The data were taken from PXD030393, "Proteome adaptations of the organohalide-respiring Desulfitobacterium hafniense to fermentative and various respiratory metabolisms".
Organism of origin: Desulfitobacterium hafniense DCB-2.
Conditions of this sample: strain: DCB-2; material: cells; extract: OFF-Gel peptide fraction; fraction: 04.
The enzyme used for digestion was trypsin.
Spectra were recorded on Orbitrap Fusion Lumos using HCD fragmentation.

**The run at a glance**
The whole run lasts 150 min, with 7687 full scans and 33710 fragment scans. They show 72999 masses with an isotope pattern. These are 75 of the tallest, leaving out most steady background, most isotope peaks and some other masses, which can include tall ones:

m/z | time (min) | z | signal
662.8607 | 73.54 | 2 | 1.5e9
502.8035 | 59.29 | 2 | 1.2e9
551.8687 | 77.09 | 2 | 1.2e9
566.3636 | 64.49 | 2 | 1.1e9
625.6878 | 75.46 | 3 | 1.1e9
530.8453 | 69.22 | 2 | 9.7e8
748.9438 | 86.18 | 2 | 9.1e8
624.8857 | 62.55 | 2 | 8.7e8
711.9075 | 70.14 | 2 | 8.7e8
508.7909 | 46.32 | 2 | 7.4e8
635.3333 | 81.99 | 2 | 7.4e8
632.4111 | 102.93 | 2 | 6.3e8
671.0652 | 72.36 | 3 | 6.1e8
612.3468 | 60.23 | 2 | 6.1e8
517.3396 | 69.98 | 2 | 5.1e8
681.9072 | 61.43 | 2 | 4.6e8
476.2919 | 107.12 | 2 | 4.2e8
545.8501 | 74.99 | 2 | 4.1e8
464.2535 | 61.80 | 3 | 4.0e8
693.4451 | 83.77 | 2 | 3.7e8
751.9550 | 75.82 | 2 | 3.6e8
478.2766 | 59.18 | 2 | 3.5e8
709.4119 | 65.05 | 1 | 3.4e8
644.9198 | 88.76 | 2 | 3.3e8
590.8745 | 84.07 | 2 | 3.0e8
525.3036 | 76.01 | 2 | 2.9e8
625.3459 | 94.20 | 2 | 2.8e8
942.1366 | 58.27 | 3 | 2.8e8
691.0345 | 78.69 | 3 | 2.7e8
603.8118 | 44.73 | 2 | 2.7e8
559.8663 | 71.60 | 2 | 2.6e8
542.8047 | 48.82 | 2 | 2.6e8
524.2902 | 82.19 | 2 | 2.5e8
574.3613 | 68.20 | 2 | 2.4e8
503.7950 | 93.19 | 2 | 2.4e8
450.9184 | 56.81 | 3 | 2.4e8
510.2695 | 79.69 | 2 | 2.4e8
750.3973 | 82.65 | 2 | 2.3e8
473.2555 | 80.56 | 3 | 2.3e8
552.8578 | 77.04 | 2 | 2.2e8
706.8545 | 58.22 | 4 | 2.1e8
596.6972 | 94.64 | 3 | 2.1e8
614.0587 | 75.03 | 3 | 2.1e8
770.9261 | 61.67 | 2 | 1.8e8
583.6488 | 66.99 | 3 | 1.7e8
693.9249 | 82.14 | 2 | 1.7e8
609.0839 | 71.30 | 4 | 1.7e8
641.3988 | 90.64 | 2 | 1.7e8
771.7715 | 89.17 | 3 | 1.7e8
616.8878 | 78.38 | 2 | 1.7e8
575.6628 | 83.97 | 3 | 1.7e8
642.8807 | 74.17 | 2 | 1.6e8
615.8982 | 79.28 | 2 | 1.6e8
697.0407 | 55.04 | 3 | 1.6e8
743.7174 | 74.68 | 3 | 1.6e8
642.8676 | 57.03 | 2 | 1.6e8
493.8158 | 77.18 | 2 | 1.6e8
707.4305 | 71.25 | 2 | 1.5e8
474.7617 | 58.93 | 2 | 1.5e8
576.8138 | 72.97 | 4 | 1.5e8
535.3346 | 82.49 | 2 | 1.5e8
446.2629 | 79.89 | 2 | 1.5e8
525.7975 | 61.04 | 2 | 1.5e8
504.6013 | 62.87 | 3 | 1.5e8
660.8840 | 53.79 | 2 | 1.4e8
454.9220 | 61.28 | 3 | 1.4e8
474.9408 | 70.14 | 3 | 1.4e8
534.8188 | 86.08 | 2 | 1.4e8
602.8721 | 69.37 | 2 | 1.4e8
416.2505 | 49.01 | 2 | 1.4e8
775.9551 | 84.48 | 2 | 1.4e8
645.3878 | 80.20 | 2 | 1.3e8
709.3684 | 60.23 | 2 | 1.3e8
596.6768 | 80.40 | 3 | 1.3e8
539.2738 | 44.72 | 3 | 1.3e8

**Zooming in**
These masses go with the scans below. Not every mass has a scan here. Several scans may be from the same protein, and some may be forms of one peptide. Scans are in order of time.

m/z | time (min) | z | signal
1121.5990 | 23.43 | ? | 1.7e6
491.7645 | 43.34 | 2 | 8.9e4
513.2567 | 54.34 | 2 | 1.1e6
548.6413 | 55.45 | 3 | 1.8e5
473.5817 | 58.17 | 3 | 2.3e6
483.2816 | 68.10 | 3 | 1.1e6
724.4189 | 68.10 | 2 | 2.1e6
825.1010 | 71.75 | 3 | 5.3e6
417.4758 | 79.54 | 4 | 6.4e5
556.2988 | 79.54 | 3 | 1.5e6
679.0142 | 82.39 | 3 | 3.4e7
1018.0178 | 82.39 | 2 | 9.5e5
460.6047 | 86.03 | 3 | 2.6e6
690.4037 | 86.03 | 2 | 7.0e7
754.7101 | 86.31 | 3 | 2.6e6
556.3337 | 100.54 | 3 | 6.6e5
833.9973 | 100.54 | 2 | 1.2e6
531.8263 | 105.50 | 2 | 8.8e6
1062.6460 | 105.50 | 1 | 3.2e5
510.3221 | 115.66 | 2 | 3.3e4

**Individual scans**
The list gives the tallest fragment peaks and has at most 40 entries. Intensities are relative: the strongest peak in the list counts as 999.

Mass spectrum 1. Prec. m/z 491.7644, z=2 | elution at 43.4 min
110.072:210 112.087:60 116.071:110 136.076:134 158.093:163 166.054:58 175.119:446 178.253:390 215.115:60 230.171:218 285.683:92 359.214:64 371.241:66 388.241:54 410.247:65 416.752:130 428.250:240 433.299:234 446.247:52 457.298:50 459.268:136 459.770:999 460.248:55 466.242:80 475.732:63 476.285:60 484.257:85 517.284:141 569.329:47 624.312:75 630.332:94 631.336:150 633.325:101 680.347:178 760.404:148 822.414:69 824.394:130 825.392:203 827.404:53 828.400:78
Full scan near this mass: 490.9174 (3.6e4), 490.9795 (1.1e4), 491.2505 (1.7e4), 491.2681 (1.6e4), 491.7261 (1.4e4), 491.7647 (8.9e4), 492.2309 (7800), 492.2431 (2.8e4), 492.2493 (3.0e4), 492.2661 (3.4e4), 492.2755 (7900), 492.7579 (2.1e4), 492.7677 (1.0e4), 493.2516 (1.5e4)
Assignments:
m/z 175.119: y(1)
m/z 466.242: y(4)
m/z 624.312: y(6)
m/z 359.214: b(1)
m/z 446.247: b(2)
m/z 517.284: b(3)
m/z 680.347: b(4)
m/z 158.093: y(1)-NH3
m/z 215.115: y(2)-NH3
m/z 112.087: R-NH3 immonium
m/z 136.076: Y immonium
m/z 230.171: tag ion
Ranked matches:
* (+229.16)-ESAYAGR (98%)
Protein: Lon protease (lon, B8FVH1)

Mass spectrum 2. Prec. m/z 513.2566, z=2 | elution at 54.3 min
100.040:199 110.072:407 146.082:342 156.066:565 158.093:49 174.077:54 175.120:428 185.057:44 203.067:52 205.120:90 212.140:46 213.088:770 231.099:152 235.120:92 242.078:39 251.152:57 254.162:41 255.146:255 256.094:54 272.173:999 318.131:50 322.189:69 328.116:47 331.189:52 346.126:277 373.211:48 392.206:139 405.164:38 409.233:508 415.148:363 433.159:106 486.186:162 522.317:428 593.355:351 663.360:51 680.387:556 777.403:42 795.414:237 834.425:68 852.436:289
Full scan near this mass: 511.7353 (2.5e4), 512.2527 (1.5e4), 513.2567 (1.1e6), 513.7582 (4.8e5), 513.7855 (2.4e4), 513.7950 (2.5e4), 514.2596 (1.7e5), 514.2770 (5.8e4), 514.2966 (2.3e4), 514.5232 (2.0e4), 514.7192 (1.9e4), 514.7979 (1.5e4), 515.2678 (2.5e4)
Assignments: -
Ranked matches: unknown

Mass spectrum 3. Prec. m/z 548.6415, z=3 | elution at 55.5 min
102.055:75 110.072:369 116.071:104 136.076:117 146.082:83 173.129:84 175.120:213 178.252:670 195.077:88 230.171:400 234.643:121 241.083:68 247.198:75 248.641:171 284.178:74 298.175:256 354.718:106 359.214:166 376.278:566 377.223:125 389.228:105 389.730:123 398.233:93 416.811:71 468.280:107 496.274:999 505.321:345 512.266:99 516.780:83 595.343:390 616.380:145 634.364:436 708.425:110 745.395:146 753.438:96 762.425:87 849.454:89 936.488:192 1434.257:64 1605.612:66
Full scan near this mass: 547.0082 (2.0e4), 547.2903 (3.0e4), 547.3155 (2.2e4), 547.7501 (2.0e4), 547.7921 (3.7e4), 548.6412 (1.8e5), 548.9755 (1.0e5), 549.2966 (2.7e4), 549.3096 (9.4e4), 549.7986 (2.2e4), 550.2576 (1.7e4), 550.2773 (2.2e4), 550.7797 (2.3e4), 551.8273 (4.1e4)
Assignments:
m/z 376.278: y(1)
m/z 505.321: y(2)
m/z 634.364: y(3)
m/z 762.425: y(4)
m/z 849.454: y(5)
m/z 936.488: y(6)
m/z 359.214: b(1)
m/z 496.274: b(2)
m/z 248.641: b(2)++
m/z 595.343: b(3)
m/z 298.175: b(3)++
m/z 708.425: b(4)
m/z 354.718: b(4)++
m/z 398.233: b(5)++
m/z 745.395: y(4)-NH3
m/z 516.780: y(7)-NH3++
m/z 389.228: b(5)-H2O++
m/z 468.280: a(2)
m/z 102.055: E immonium
m/z 110.072: H immonium
m/z 230.171: tag ion
Ranked matches:
* (+229.16)-EHVLSSQEEK(+229.16) (99%)
Protein: Oligopeptidase F (Dhaf_3050, B8G012)

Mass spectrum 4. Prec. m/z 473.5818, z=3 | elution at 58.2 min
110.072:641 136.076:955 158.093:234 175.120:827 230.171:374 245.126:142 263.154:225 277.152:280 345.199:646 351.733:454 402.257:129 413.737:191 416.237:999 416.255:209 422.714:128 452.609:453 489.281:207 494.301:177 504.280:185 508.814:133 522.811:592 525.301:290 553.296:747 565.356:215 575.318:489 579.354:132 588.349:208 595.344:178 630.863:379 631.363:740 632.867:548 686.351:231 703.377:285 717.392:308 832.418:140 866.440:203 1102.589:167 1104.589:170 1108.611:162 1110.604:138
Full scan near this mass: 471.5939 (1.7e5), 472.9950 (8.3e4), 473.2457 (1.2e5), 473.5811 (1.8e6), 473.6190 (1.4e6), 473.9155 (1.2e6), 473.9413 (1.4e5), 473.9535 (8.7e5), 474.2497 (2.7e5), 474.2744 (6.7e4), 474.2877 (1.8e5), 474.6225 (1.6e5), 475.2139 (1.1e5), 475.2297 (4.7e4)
Assignments:
m/z 175.120: y(1)
m/z 504.280: y(4)
m/z 575.318: y(5)
m/z 703.377: y(6)
m/z 866.440: y(7)
m/z 345.199: b(1)
m/z 416.237: b(2)
m/z 553.296: b(3)
m/z 277.152: b(3)++
m/z 422.714: b(5)++
m/z 158.093: y(1)-NH3
m/z 686.351: y(6)-NH3
m/z 525.301: a(3)
m/z 110.072: H immonium
m/z 136.076: Y immonium
m/z 230.171: tag ion
Ranked matches:
* (+229.16)-N(+0.98)AHYQALTDR (99%)
Protein: Oligopeptidase F (Dhaf_3050, B8G012)

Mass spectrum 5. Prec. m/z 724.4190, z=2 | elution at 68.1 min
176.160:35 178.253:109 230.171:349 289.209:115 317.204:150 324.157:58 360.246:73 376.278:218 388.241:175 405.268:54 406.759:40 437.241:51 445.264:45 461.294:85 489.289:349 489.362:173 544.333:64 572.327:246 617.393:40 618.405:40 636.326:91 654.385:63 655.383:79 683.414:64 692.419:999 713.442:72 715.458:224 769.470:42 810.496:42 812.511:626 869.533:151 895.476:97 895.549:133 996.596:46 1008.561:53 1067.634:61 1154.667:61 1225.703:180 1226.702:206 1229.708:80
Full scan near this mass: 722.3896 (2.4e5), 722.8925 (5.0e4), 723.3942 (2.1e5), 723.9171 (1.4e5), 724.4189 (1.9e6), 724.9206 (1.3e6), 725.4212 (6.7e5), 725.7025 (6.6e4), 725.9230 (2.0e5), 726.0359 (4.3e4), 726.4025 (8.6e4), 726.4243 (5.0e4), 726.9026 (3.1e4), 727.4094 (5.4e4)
Assignments:
m/z 376.278: y(1)
m/z 489.362: y(2)
m/z 618.405: y(3)
m/z 715.458: y(4)
m/z 812.511: y(5)
m/z 406.759: y(5)++
m/z 317.204: b(1)
m/z 388.241: b(2)
m/z 489.289: b(3)
m/z 636.326: b(4)
m/z 895.549: y(6)-CH4SO
m/z 996.596: y(7)-CH4SO
m/z 1067.634: y(8)-CH4SO
m/z 572.327: b(4)-CH4SO
m/z 895.476: b(7)-CH4SO
m/z 1008.561: b(8)-CH4SO
m/z 289.209: a(1)
m/z 360.246: a(2)
m/z 461.294: a(3)
m/z 692.419: precursor-CH4SO++
m/z 324.157: int. PPE
m/z 437.241: int. PPEI
m/z 230.171: tag ion
Ranked matches:
* (+229.16)-SATM(+15.99)PPEIK(+229.16) (99%)
Protein: ATP-dependent RNA helicase CshA (Dhaf_3118, B8G080)

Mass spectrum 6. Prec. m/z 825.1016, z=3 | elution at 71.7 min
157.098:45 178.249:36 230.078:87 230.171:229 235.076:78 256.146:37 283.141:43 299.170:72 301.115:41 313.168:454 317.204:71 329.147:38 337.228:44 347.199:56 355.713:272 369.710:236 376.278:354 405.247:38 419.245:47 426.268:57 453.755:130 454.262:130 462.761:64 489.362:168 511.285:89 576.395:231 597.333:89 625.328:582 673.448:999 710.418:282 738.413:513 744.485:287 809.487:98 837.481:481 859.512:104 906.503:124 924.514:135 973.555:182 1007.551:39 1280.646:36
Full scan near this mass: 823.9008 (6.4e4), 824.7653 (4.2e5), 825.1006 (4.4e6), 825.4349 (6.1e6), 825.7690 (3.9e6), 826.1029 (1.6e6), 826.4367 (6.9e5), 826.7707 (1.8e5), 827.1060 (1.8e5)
Assignments:
m/z 376.278: y(1)
m/z 489.362: y(2)
m/z 576.395: y(3)
m/z 673.448: y(4)
m/z 337.228: y(4)++
m/z 744.485: y(5)
m/z 859.512: y(6)
m/z 973.555: y(7)
m/z 317.204: b(1)
m/z 454.262: b(2)
m/z 511.285: b(3)
m/z 256.146: b(3)++
m/z 625.328: b(4)
m/z 313.168: b(4)++
m/z 738.413: b(5)
m/z 369.710: b(5)++
m/z 837.481: b(6)
m/z 419.245: b(6)++
m/z 924.514: b(7)
m/z 462.761: b(7)++
m/z 906.503: b(7)-H2O
m/z 453.755: b(7)-H2O++
m/z 1007.551: b(8)-CH4SO
m/z 1280.646: b(11)-CH4SO
m/z 426.268: a(2)
m/z 597.333: a(4)
m/z 710.418: a(5)
m/z 809.487: a(6)
m/z 157.098: int. GV
m/z 230.078: int. ND
m/z 235.076: int. SM(+15.99)
m/z 301.115: int. NDA
m/z 329.147: int. VND
m/z 230.171: tag ion
Ranked matches:
* (+229.16)-SHGNIVSM(+15.99)TGDGVNDAPSLK(+229.16) (99%)
Protein: P-type Ca(2+) transporter (Dhaf_2380, B8FTH5)

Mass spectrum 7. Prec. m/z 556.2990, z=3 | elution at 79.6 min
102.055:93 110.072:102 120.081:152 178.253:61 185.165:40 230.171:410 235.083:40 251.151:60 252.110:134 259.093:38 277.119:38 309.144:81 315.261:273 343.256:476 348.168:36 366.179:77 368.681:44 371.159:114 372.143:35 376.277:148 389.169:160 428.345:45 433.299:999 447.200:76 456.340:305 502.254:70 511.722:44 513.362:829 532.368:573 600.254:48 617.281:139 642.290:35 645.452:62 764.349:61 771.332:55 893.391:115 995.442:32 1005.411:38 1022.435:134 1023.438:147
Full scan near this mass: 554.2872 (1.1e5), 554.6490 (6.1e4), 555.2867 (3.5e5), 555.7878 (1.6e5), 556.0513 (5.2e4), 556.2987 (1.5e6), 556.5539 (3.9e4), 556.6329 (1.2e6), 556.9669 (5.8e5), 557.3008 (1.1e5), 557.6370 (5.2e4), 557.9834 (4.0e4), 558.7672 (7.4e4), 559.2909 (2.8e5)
Assignments:
m/z 376.277: y(1)
m/z 433.299: y(2)
m/z 532.368: y(3)
m/z 645.452: y(4)
m/z 252.110: b(2)
m/z 389.169: b(3)
m/z 502.254: b(4)
m/z 617.281: b(5)
m/z 309.144: b(5)++
m/z 764.349: b(6)
m/z 893.391: b(7)
m/z 447.200: b(7)++
m/z 1022.435: b(8)
m/z 511.722: b(8)++
m/z 235.083: b(2)-NH3
m/z 371.159: b(3)-H2O
m/z 372.143: b(3)-NH3
m/z 600.254: b(5)-NH3
m/z 1005.411: b(8)-NH3
m/z 251.151: int. HL
m/z 259.093: int. EE
m/z 277.119: int. FE
m/z 366.179: int. HLD
m/z 102.055: E immonium
m/z 110.072: H immonium
m/z 120.081: F immonium
m/z 230.171: tag ion
m/z 1023.438: b(8) isotope
Ranked matches:
* NHHLDFEEIVGK(+229.16) (99%)
Protein: Abortive phage infection protein C-terminal domain-containing protein (Dhaf_2826, B8FXD1)

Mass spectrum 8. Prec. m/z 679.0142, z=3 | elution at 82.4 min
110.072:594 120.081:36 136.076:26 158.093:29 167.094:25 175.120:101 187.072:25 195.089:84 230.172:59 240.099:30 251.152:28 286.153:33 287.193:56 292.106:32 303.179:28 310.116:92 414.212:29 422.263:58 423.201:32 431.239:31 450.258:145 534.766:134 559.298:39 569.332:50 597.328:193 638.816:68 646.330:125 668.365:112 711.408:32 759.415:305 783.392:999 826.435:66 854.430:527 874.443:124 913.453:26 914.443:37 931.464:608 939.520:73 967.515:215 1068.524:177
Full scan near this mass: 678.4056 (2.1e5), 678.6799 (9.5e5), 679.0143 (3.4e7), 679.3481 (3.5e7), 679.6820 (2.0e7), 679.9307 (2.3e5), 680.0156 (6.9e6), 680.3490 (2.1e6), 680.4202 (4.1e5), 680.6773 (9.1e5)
Assignments:
m/z 175.120: y(1)
m/z 303.179: y(2)
m/z 431.239: y(3)
m/z 559.298: y(4)
m/z 646.330: y(5)
m/z 759.415: y(6)
m/z 874.443: y(7)
m/z 931.464: y(8)
m/z 1068.524: y(9)
m/z 534.766: y(9)++
m/z 287.193: b(1)
m/z 450.258: b(2)
m/z 597.328: b(3)
m/z 668.365: b(4)
m/z 783.392: b(5)
m/z 854.430: b(6)
m/z 967.515: b(7)
m/z 638.816: b(10)++
m/z 158.093: y(1)-NH3
m/z 286.153: y(2)-NH3
m/z 414.212: y(3)-NH3
m/z 913.453: y(8)-H2O
m/z 914.443: y(8)-NH3
m/z 422.263: a(2)
m/z 569.332: a(3)
m/z 826.435: a(6)
m/z 939.520: a(7)
m/z 167.094: int. HG-CO
m/z 187.072: int. AD
m/z 195.089: int. HG
m/z 251.152: int. LH
m/z 310.116: int. HGD
m/z 423.201: int. LHGD
m/z 110.072: H immonium
m/z 120.081: F immonium
m/z 136.076: Y immonium
m/z 230.172: tag ion
Ranked matches:
* (+229.16)-GYFADALHGDLSQQQR (99%)
Protein: ATP-dependent RNA helicase CshA (Dhaf_3118, B8G080)

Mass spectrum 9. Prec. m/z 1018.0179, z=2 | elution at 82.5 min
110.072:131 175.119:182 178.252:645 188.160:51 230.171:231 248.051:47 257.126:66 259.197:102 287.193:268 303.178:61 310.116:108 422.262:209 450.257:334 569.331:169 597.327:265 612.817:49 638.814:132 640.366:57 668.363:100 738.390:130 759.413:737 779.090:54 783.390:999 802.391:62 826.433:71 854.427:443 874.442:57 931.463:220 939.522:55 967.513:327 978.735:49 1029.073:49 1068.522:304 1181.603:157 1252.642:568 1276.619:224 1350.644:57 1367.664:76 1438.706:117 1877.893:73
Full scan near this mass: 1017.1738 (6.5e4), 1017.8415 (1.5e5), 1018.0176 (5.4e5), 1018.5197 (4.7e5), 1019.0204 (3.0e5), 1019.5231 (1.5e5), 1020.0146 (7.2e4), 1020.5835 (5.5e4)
Same neutral mass as scan 8, in a different charge state and at about the same time. The peaks in common include scan 8's b(7), b(10)++, y(1), y(2), y(6), y(7), y(8) and y(9).
Assignments:
m/z 175.119: y(1)
m/z 303.178: y(2)
m/z 759.413: y(6)
m/z 874.442: y(7)
m/z 931.463: y(8)
m/z 1068.522: y(9)
m/z 1181.603: y(10)
m/z 1252.642: y(11)
m/z 1367.664: y(12)
m/z 1438.706: y(13)
m/z 287.193: b(1)
m/z 450.257: b(2)
m/z 597.327: b(3)
m/z 668.363: b(4)
m/z 783.390: b(5)
m/z 854.427: b(6)
m/z 967.513: b(7)
m/z 1276.619: b(10)
m/z 638.814: b(10)++
m/z 1350.644: y(12)-NH3
m/z 259.197: a(1)
m/z 422.262: a(2)
m/z 569.331: a(3)
m/z 640.366: a(4)
m/z 826.433: a(6)
m/z 939.522: a(7)
m/z 257.126: int. QQ
m/z 310.116: int. HGD
m/z 110.072: H immonium
m/z 230.171: tag ion
Ranked matches:
* (+229.16)-GYFADALHGDLSQQQR (99%)
Protein: ATP-dependent RNA helicase CshA (Dhaf_3118, B8G080)

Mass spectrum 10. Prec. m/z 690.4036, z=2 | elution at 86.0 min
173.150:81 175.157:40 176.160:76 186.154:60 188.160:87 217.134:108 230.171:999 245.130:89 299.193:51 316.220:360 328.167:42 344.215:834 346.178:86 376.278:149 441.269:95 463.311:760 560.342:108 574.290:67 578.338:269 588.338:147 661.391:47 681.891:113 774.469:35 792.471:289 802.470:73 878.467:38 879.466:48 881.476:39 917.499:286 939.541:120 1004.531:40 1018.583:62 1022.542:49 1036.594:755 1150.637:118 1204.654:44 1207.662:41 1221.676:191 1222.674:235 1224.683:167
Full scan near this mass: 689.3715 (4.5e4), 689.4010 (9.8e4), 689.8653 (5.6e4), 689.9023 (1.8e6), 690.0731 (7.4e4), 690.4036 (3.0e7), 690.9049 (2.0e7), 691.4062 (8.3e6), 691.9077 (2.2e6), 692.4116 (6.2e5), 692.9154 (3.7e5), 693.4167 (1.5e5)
Assignments:
m/z 376.278: y(1)
m/z 463.311: y(2)
m/z 578.338: y(3)
m/z 792.471: y(5)
m/z 939.541: y(6)
m/z 1036.594: y(7)
m/z 344.215: b(1)
m/z 441.269: b(2)
m/z 588.338: b(3)
m/z 802.470: b(5)
m/z 917.499: b(6)
m/z 1004.531: b(7)
m/z 1018.583: y(7)-H2O
m/z 316.220: a(1)
m/z 560.342: a(3)
m/z 681.891: precursor-NH3++
m/z 217.134: int. PF-CO
m/z 245.130: int. PF
m/z 328.167: int. PFT-H2O
m/z 346.178: int. PFT
m/z 574.290: int. PFTLD
m/z 230.171: tag ion
Ranked matches:
* (+229.16)-NPFTLDSK(+229.16) (99%)
Protein: Pyruvate:ferredoxin oxidoreductase (Dhaf_0054, B8FY18)

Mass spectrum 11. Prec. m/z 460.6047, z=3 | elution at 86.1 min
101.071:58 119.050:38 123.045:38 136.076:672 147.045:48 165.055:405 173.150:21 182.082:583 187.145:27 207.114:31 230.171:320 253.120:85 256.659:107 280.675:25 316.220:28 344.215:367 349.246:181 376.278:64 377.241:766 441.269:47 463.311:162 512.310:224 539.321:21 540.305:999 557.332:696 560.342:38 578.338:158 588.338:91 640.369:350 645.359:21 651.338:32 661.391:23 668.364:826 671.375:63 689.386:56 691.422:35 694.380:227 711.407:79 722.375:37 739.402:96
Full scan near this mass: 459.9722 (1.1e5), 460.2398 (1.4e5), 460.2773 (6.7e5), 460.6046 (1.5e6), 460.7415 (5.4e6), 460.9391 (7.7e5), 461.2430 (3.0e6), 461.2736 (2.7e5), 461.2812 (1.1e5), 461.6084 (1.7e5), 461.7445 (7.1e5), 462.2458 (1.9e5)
The same neutral mass as scan 10, in a different charge state and at about the same time. The peaks in common include that scan's b(1), b(2), b(3), y(1), y(2) and y(3).
Assignments:
m/z 376.278: y(1)
m/z 463.311: y(2)
m/z 578.338: y(3)
m/z 691.422: y(4)
m/z 344.215: b(1)
m/z 441.269: b(2)
m/z 588.338: b(3)
m/z 689.386: b(4)
m/z 671.375: b(4)-H2O
m/z 316.220: a(1)
m/z 560.342: a(3)
m/z 661.391: a(4)
m/z 230.171: tag ion
Ranked matches:
* (+229.16)-NPFTLDSK(+229.16) (90%)
Protein: Pyruvate:ferredoxin oxidoreductase (Dhaf_0054, B8FY18)

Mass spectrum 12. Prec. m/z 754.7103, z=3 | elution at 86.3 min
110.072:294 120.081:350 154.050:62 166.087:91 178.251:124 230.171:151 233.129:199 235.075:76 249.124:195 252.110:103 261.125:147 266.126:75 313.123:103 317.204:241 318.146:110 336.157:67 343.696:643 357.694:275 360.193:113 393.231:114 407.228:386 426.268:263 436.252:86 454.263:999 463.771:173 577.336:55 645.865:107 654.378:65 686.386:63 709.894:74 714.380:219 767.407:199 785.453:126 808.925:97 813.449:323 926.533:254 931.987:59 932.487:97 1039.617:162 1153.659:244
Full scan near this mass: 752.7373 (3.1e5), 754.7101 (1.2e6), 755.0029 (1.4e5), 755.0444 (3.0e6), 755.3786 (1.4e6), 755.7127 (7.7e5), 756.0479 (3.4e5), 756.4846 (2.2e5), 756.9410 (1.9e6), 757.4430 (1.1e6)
Assignments:
m/z 166.087: y(1)
m/z 313.123: y(2)
m/z 317.204: b(1)
m/z 454.263: b(2)
m/z 714.380: b(4)
m/z 357.694: b(4)++
m/z 813.449: b(5)
m/z 407.228: b(5)++
m/z 926.533: b(6)
m/z 463.771: b(6)++
m/z 1039.617: b(7)
m/z 1153.659: b(8)
m/z 577.336: b(8)++
m/z 645.865: b(9)++
m/z 709.894: b(10)++
m/z 767.407: b(11)++
m/z 931.987: b(14)++
m/z 249.124: y(2)-CH4SO
m/z 336.157: y(3)-CH4SO
m/z 436.252: b(2)-H2O
m/z 808.925: b(12)-H2O++
m/z 426.268: a(2)
m/z 686.386: a(4)
m/z 785.453: a(5)
m/z 233.129: int. PY-CO
m/z 235.075: int. SM(+15.99)
m/z 252.110: int. NH
m/z 261.125: int. PY
m/z 266.126: int. HQ
m/z 360.193: int. PYV
m/z 110.072: H immonium
m/z 120.081: F immonium
m/z 230.171: tag ion
m/z 932.487: b(14)++ isotope
Ranked matches:
* (+229.16)-SHPYVLLNHQDTLDSM(+15.99)F (99%)
Protein: Oligopeptidase F (Dhaf_3050, B8G012)

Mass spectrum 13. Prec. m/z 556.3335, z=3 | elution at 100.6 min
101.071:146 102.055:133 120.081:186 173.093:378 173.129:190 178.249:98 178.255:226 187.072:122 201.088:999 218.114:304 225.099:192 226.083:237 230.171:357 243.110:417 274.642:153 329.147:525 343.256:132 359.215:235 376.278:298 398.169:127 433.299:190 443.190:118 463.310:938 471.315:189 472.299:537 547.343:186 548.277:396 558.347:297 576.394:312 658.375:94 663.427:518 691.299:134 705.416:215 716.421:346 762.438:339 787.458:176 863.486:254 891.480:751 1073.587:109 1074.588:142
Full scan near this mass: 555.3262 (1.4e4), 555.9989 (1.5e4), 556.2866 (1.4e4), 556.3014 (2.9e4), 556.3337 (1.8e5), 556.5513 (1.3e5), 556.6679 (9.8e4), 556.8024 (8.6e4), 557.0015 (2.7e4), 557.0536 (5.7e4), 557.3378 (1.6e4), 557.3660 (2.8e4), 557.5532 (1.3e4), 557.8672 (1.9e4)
Assignments:
m/z 376.278: y(1)
m/z 463.310: y(2)
m/z 576.394: y(3)
m/z 663.427: y(4)
m/z 343.256: b(1)
m/z 471.315: b(2)
m/z 558.347: b(3)
m/z 705.416: b(4)
m/z 762.438: b(5)
m/z 891.480: b(6)
m/z 1073.587: b(8)-H2O
m/z 863.486: a(6)
m/z 101.071: Q immonium
m/z 102.055: E immonium
m/z 120.081: F immonium
m/z 230.171: tag ion
m/z 1074.588: b(8)-H2O isotope
Ranked matches:
* (+229.16)-LQSFGEISLSK(+229.16) (99%)
Protein: ATP-dependent RNA helicase CshA (Dhaf_3118, B8G080)

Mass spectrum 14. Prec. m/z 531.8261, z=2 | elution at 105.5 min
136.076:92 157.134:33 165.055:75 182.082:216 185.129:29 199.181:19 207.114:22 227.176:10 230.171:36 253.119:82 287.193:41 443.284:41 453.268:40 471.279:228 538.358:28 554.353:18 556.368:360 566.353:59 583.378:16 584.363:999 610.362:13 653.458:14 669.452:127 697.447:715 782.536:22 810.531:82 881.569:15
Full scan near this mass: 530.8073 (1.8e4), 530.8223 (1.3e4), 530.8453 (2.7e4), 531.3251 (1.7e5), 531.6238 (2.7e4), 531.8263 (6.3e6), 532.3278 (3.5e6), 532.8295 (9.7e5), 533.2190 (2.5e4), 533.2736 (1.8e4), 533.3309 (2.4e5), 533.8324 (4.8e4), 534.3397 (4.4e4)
Assignments:
m/z 182.082: y(1)
m/z 253.119: y(2)
m/z 287.193: b(1)
m/z 471.279: b(3)
m/z 584.363: b(4)
m/z 697.447: b(5)
m/z 810.531: b(6)
m/z 881.569: b(7)
m/z 453.268: b(3)-H2O
m/z 566.353: b(4)-H2O
m/z 443.284: a(3)
m/z 556.368: a(4)
m/z 669.452: a(5)
m/z 782.536: a(6)
m/z 157.134: int. IA-CO
m/z 185.129: int. IA
m/z 199.181: int. II-CO
m/z 227.176: int. II
m/z 136.076: Y immonium
m/z 230.171: tag ion
Ranked matches:
* (+229.16)-GPSIIIAY (99%)
Protein: Pyruvate:ferredoxin oxidoreductase (Dhaf_0054, B8FY18)

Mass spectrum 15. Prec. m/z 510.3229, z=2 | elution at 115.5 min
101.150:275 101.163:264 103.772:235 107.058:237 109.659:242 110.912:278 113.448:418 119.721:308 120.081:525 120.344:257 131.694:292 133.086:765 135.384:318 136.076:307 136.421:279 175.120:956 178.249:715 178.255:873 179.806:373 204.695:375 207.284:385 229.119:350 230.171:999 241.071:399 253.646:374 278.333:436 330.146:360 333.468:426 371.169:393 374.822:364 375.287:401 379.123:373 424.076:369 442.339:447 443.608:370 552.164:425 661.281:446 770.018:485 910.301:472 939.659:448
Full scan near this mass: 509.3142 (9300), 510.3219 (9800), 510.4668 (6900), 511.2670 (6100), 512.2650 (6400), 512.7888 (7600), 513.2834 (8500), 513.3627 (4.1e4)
Assignments: -
Ranked matches: no reliable match

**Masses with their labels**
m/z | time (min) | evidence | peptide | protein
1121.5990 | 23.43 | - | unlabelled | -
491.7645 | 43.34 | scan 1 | (+229.16)-ESAYAGR | lon
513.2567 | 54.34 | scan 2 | unlabelled | -
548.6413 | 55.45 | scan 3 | (+229.16)-EHVLSSQEEK(+229.16) | Oligopeptidase F (B8G012)
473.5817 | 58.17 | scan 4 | (+229.16)-N(+0.98)AHYQALTDR | Oligopeptidase F (B8G012)
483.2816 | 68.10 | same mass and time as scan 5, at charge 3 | (+229.16)-SATM(+15.99)PPEIK(+229.16) | ATP-dependent RNA helicase CshA (B8G080)
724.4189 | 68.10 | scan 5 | (+229.16)-SATM(+15.99)PPEIK(+229.16) | ATP-dependent RNA helicase CshA (B8G080)
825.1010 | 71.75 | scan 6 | (+229.16)-SHGNIVSM(+15.99)TGDGVNDAPSLK(+229.16) | P-type Ca(2+) transporter (B8FTH5)
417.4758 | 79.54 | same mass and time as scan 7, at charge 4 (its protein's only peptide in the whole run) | NHHLDFEEIVGK(+229.16) | Abortive phage infection protein C-terminal domain-containing protein (B8FXD1) (rests on one peptide)
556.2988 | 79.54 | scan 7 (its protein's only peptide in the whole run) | NHHLDFEEIVGK(+229.16) | Abortive phage infection protein C-terminal domain-containing protein (B8FXD1) (rests on one peptide)
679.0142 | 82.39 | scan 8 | (+229.16)-GYFADALHGDLSQQQR | ATP-dependent RNA helicase CshA (B8G080)
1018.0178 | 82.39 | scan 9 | (+229.16)-GYFADALHGDLSQQQR | ATP-dependent RNA helicase CshA (B8G080)
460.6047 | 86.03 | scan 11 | (+229.16)-NPFTLDSK(+229.16) | Pyruvate:ferredoxin oxidoreductase (B8FY18)
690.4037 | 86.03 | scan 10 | (+229.16)-NPFTLDSK(+229.16) | Pyruvate:ferredoxin oxidoreductase (B8FY18)
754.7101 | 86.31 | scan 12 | (+229.16)-SHPYVLLNHQDTLDSM(+15.99)F | Oligopeptidase F (B8G012)
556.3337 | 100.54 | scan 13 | (+229.16)-LQSFGEISLSK(+229.16) | ATP-dependent RNA helicase CshA (B8G080)
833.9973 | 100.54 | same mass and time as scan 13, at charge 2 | (+229.16)-LQSFGEISLSK(+229.16) | ATP-dependent RNA helicase CshA (B8G080)
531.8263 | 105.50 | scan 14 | (+229.16)-GPSIIIAY | Pyruvate:ferredoxin oxidoreductase (B8FY18)
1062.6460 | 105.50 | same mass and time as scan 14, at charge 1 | (+229.16)-GPSIIIAY | Pyruvate:ferredoxin oxidoreductase (B8FY18)
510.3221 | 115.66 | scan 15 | unlabelled | -

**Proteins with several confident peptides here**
- Scans 3, 4 and 12: 3 peptides of Oligopeptidase F (Dhaf_3050, B8G012). These scans cover residues 89-98, 150-159 and 371-387 of its 599 residues.
- Scans 5, 8, 9 and 13: 3 peptides of ATP-dependent RNA helicase CshA (Dhaf_3118, B8G080). These scans cover residues 6-16, 188-196 and 270-285 of its 530 residues.
- Scans 10, 11 and 14: 2 peptides of Pyruvate:ferredoxin oxidoreductase (Dhaf_0054, B8FY18). These scans cover residues 1065-1072 and 1115-1122 of its 1176 residues.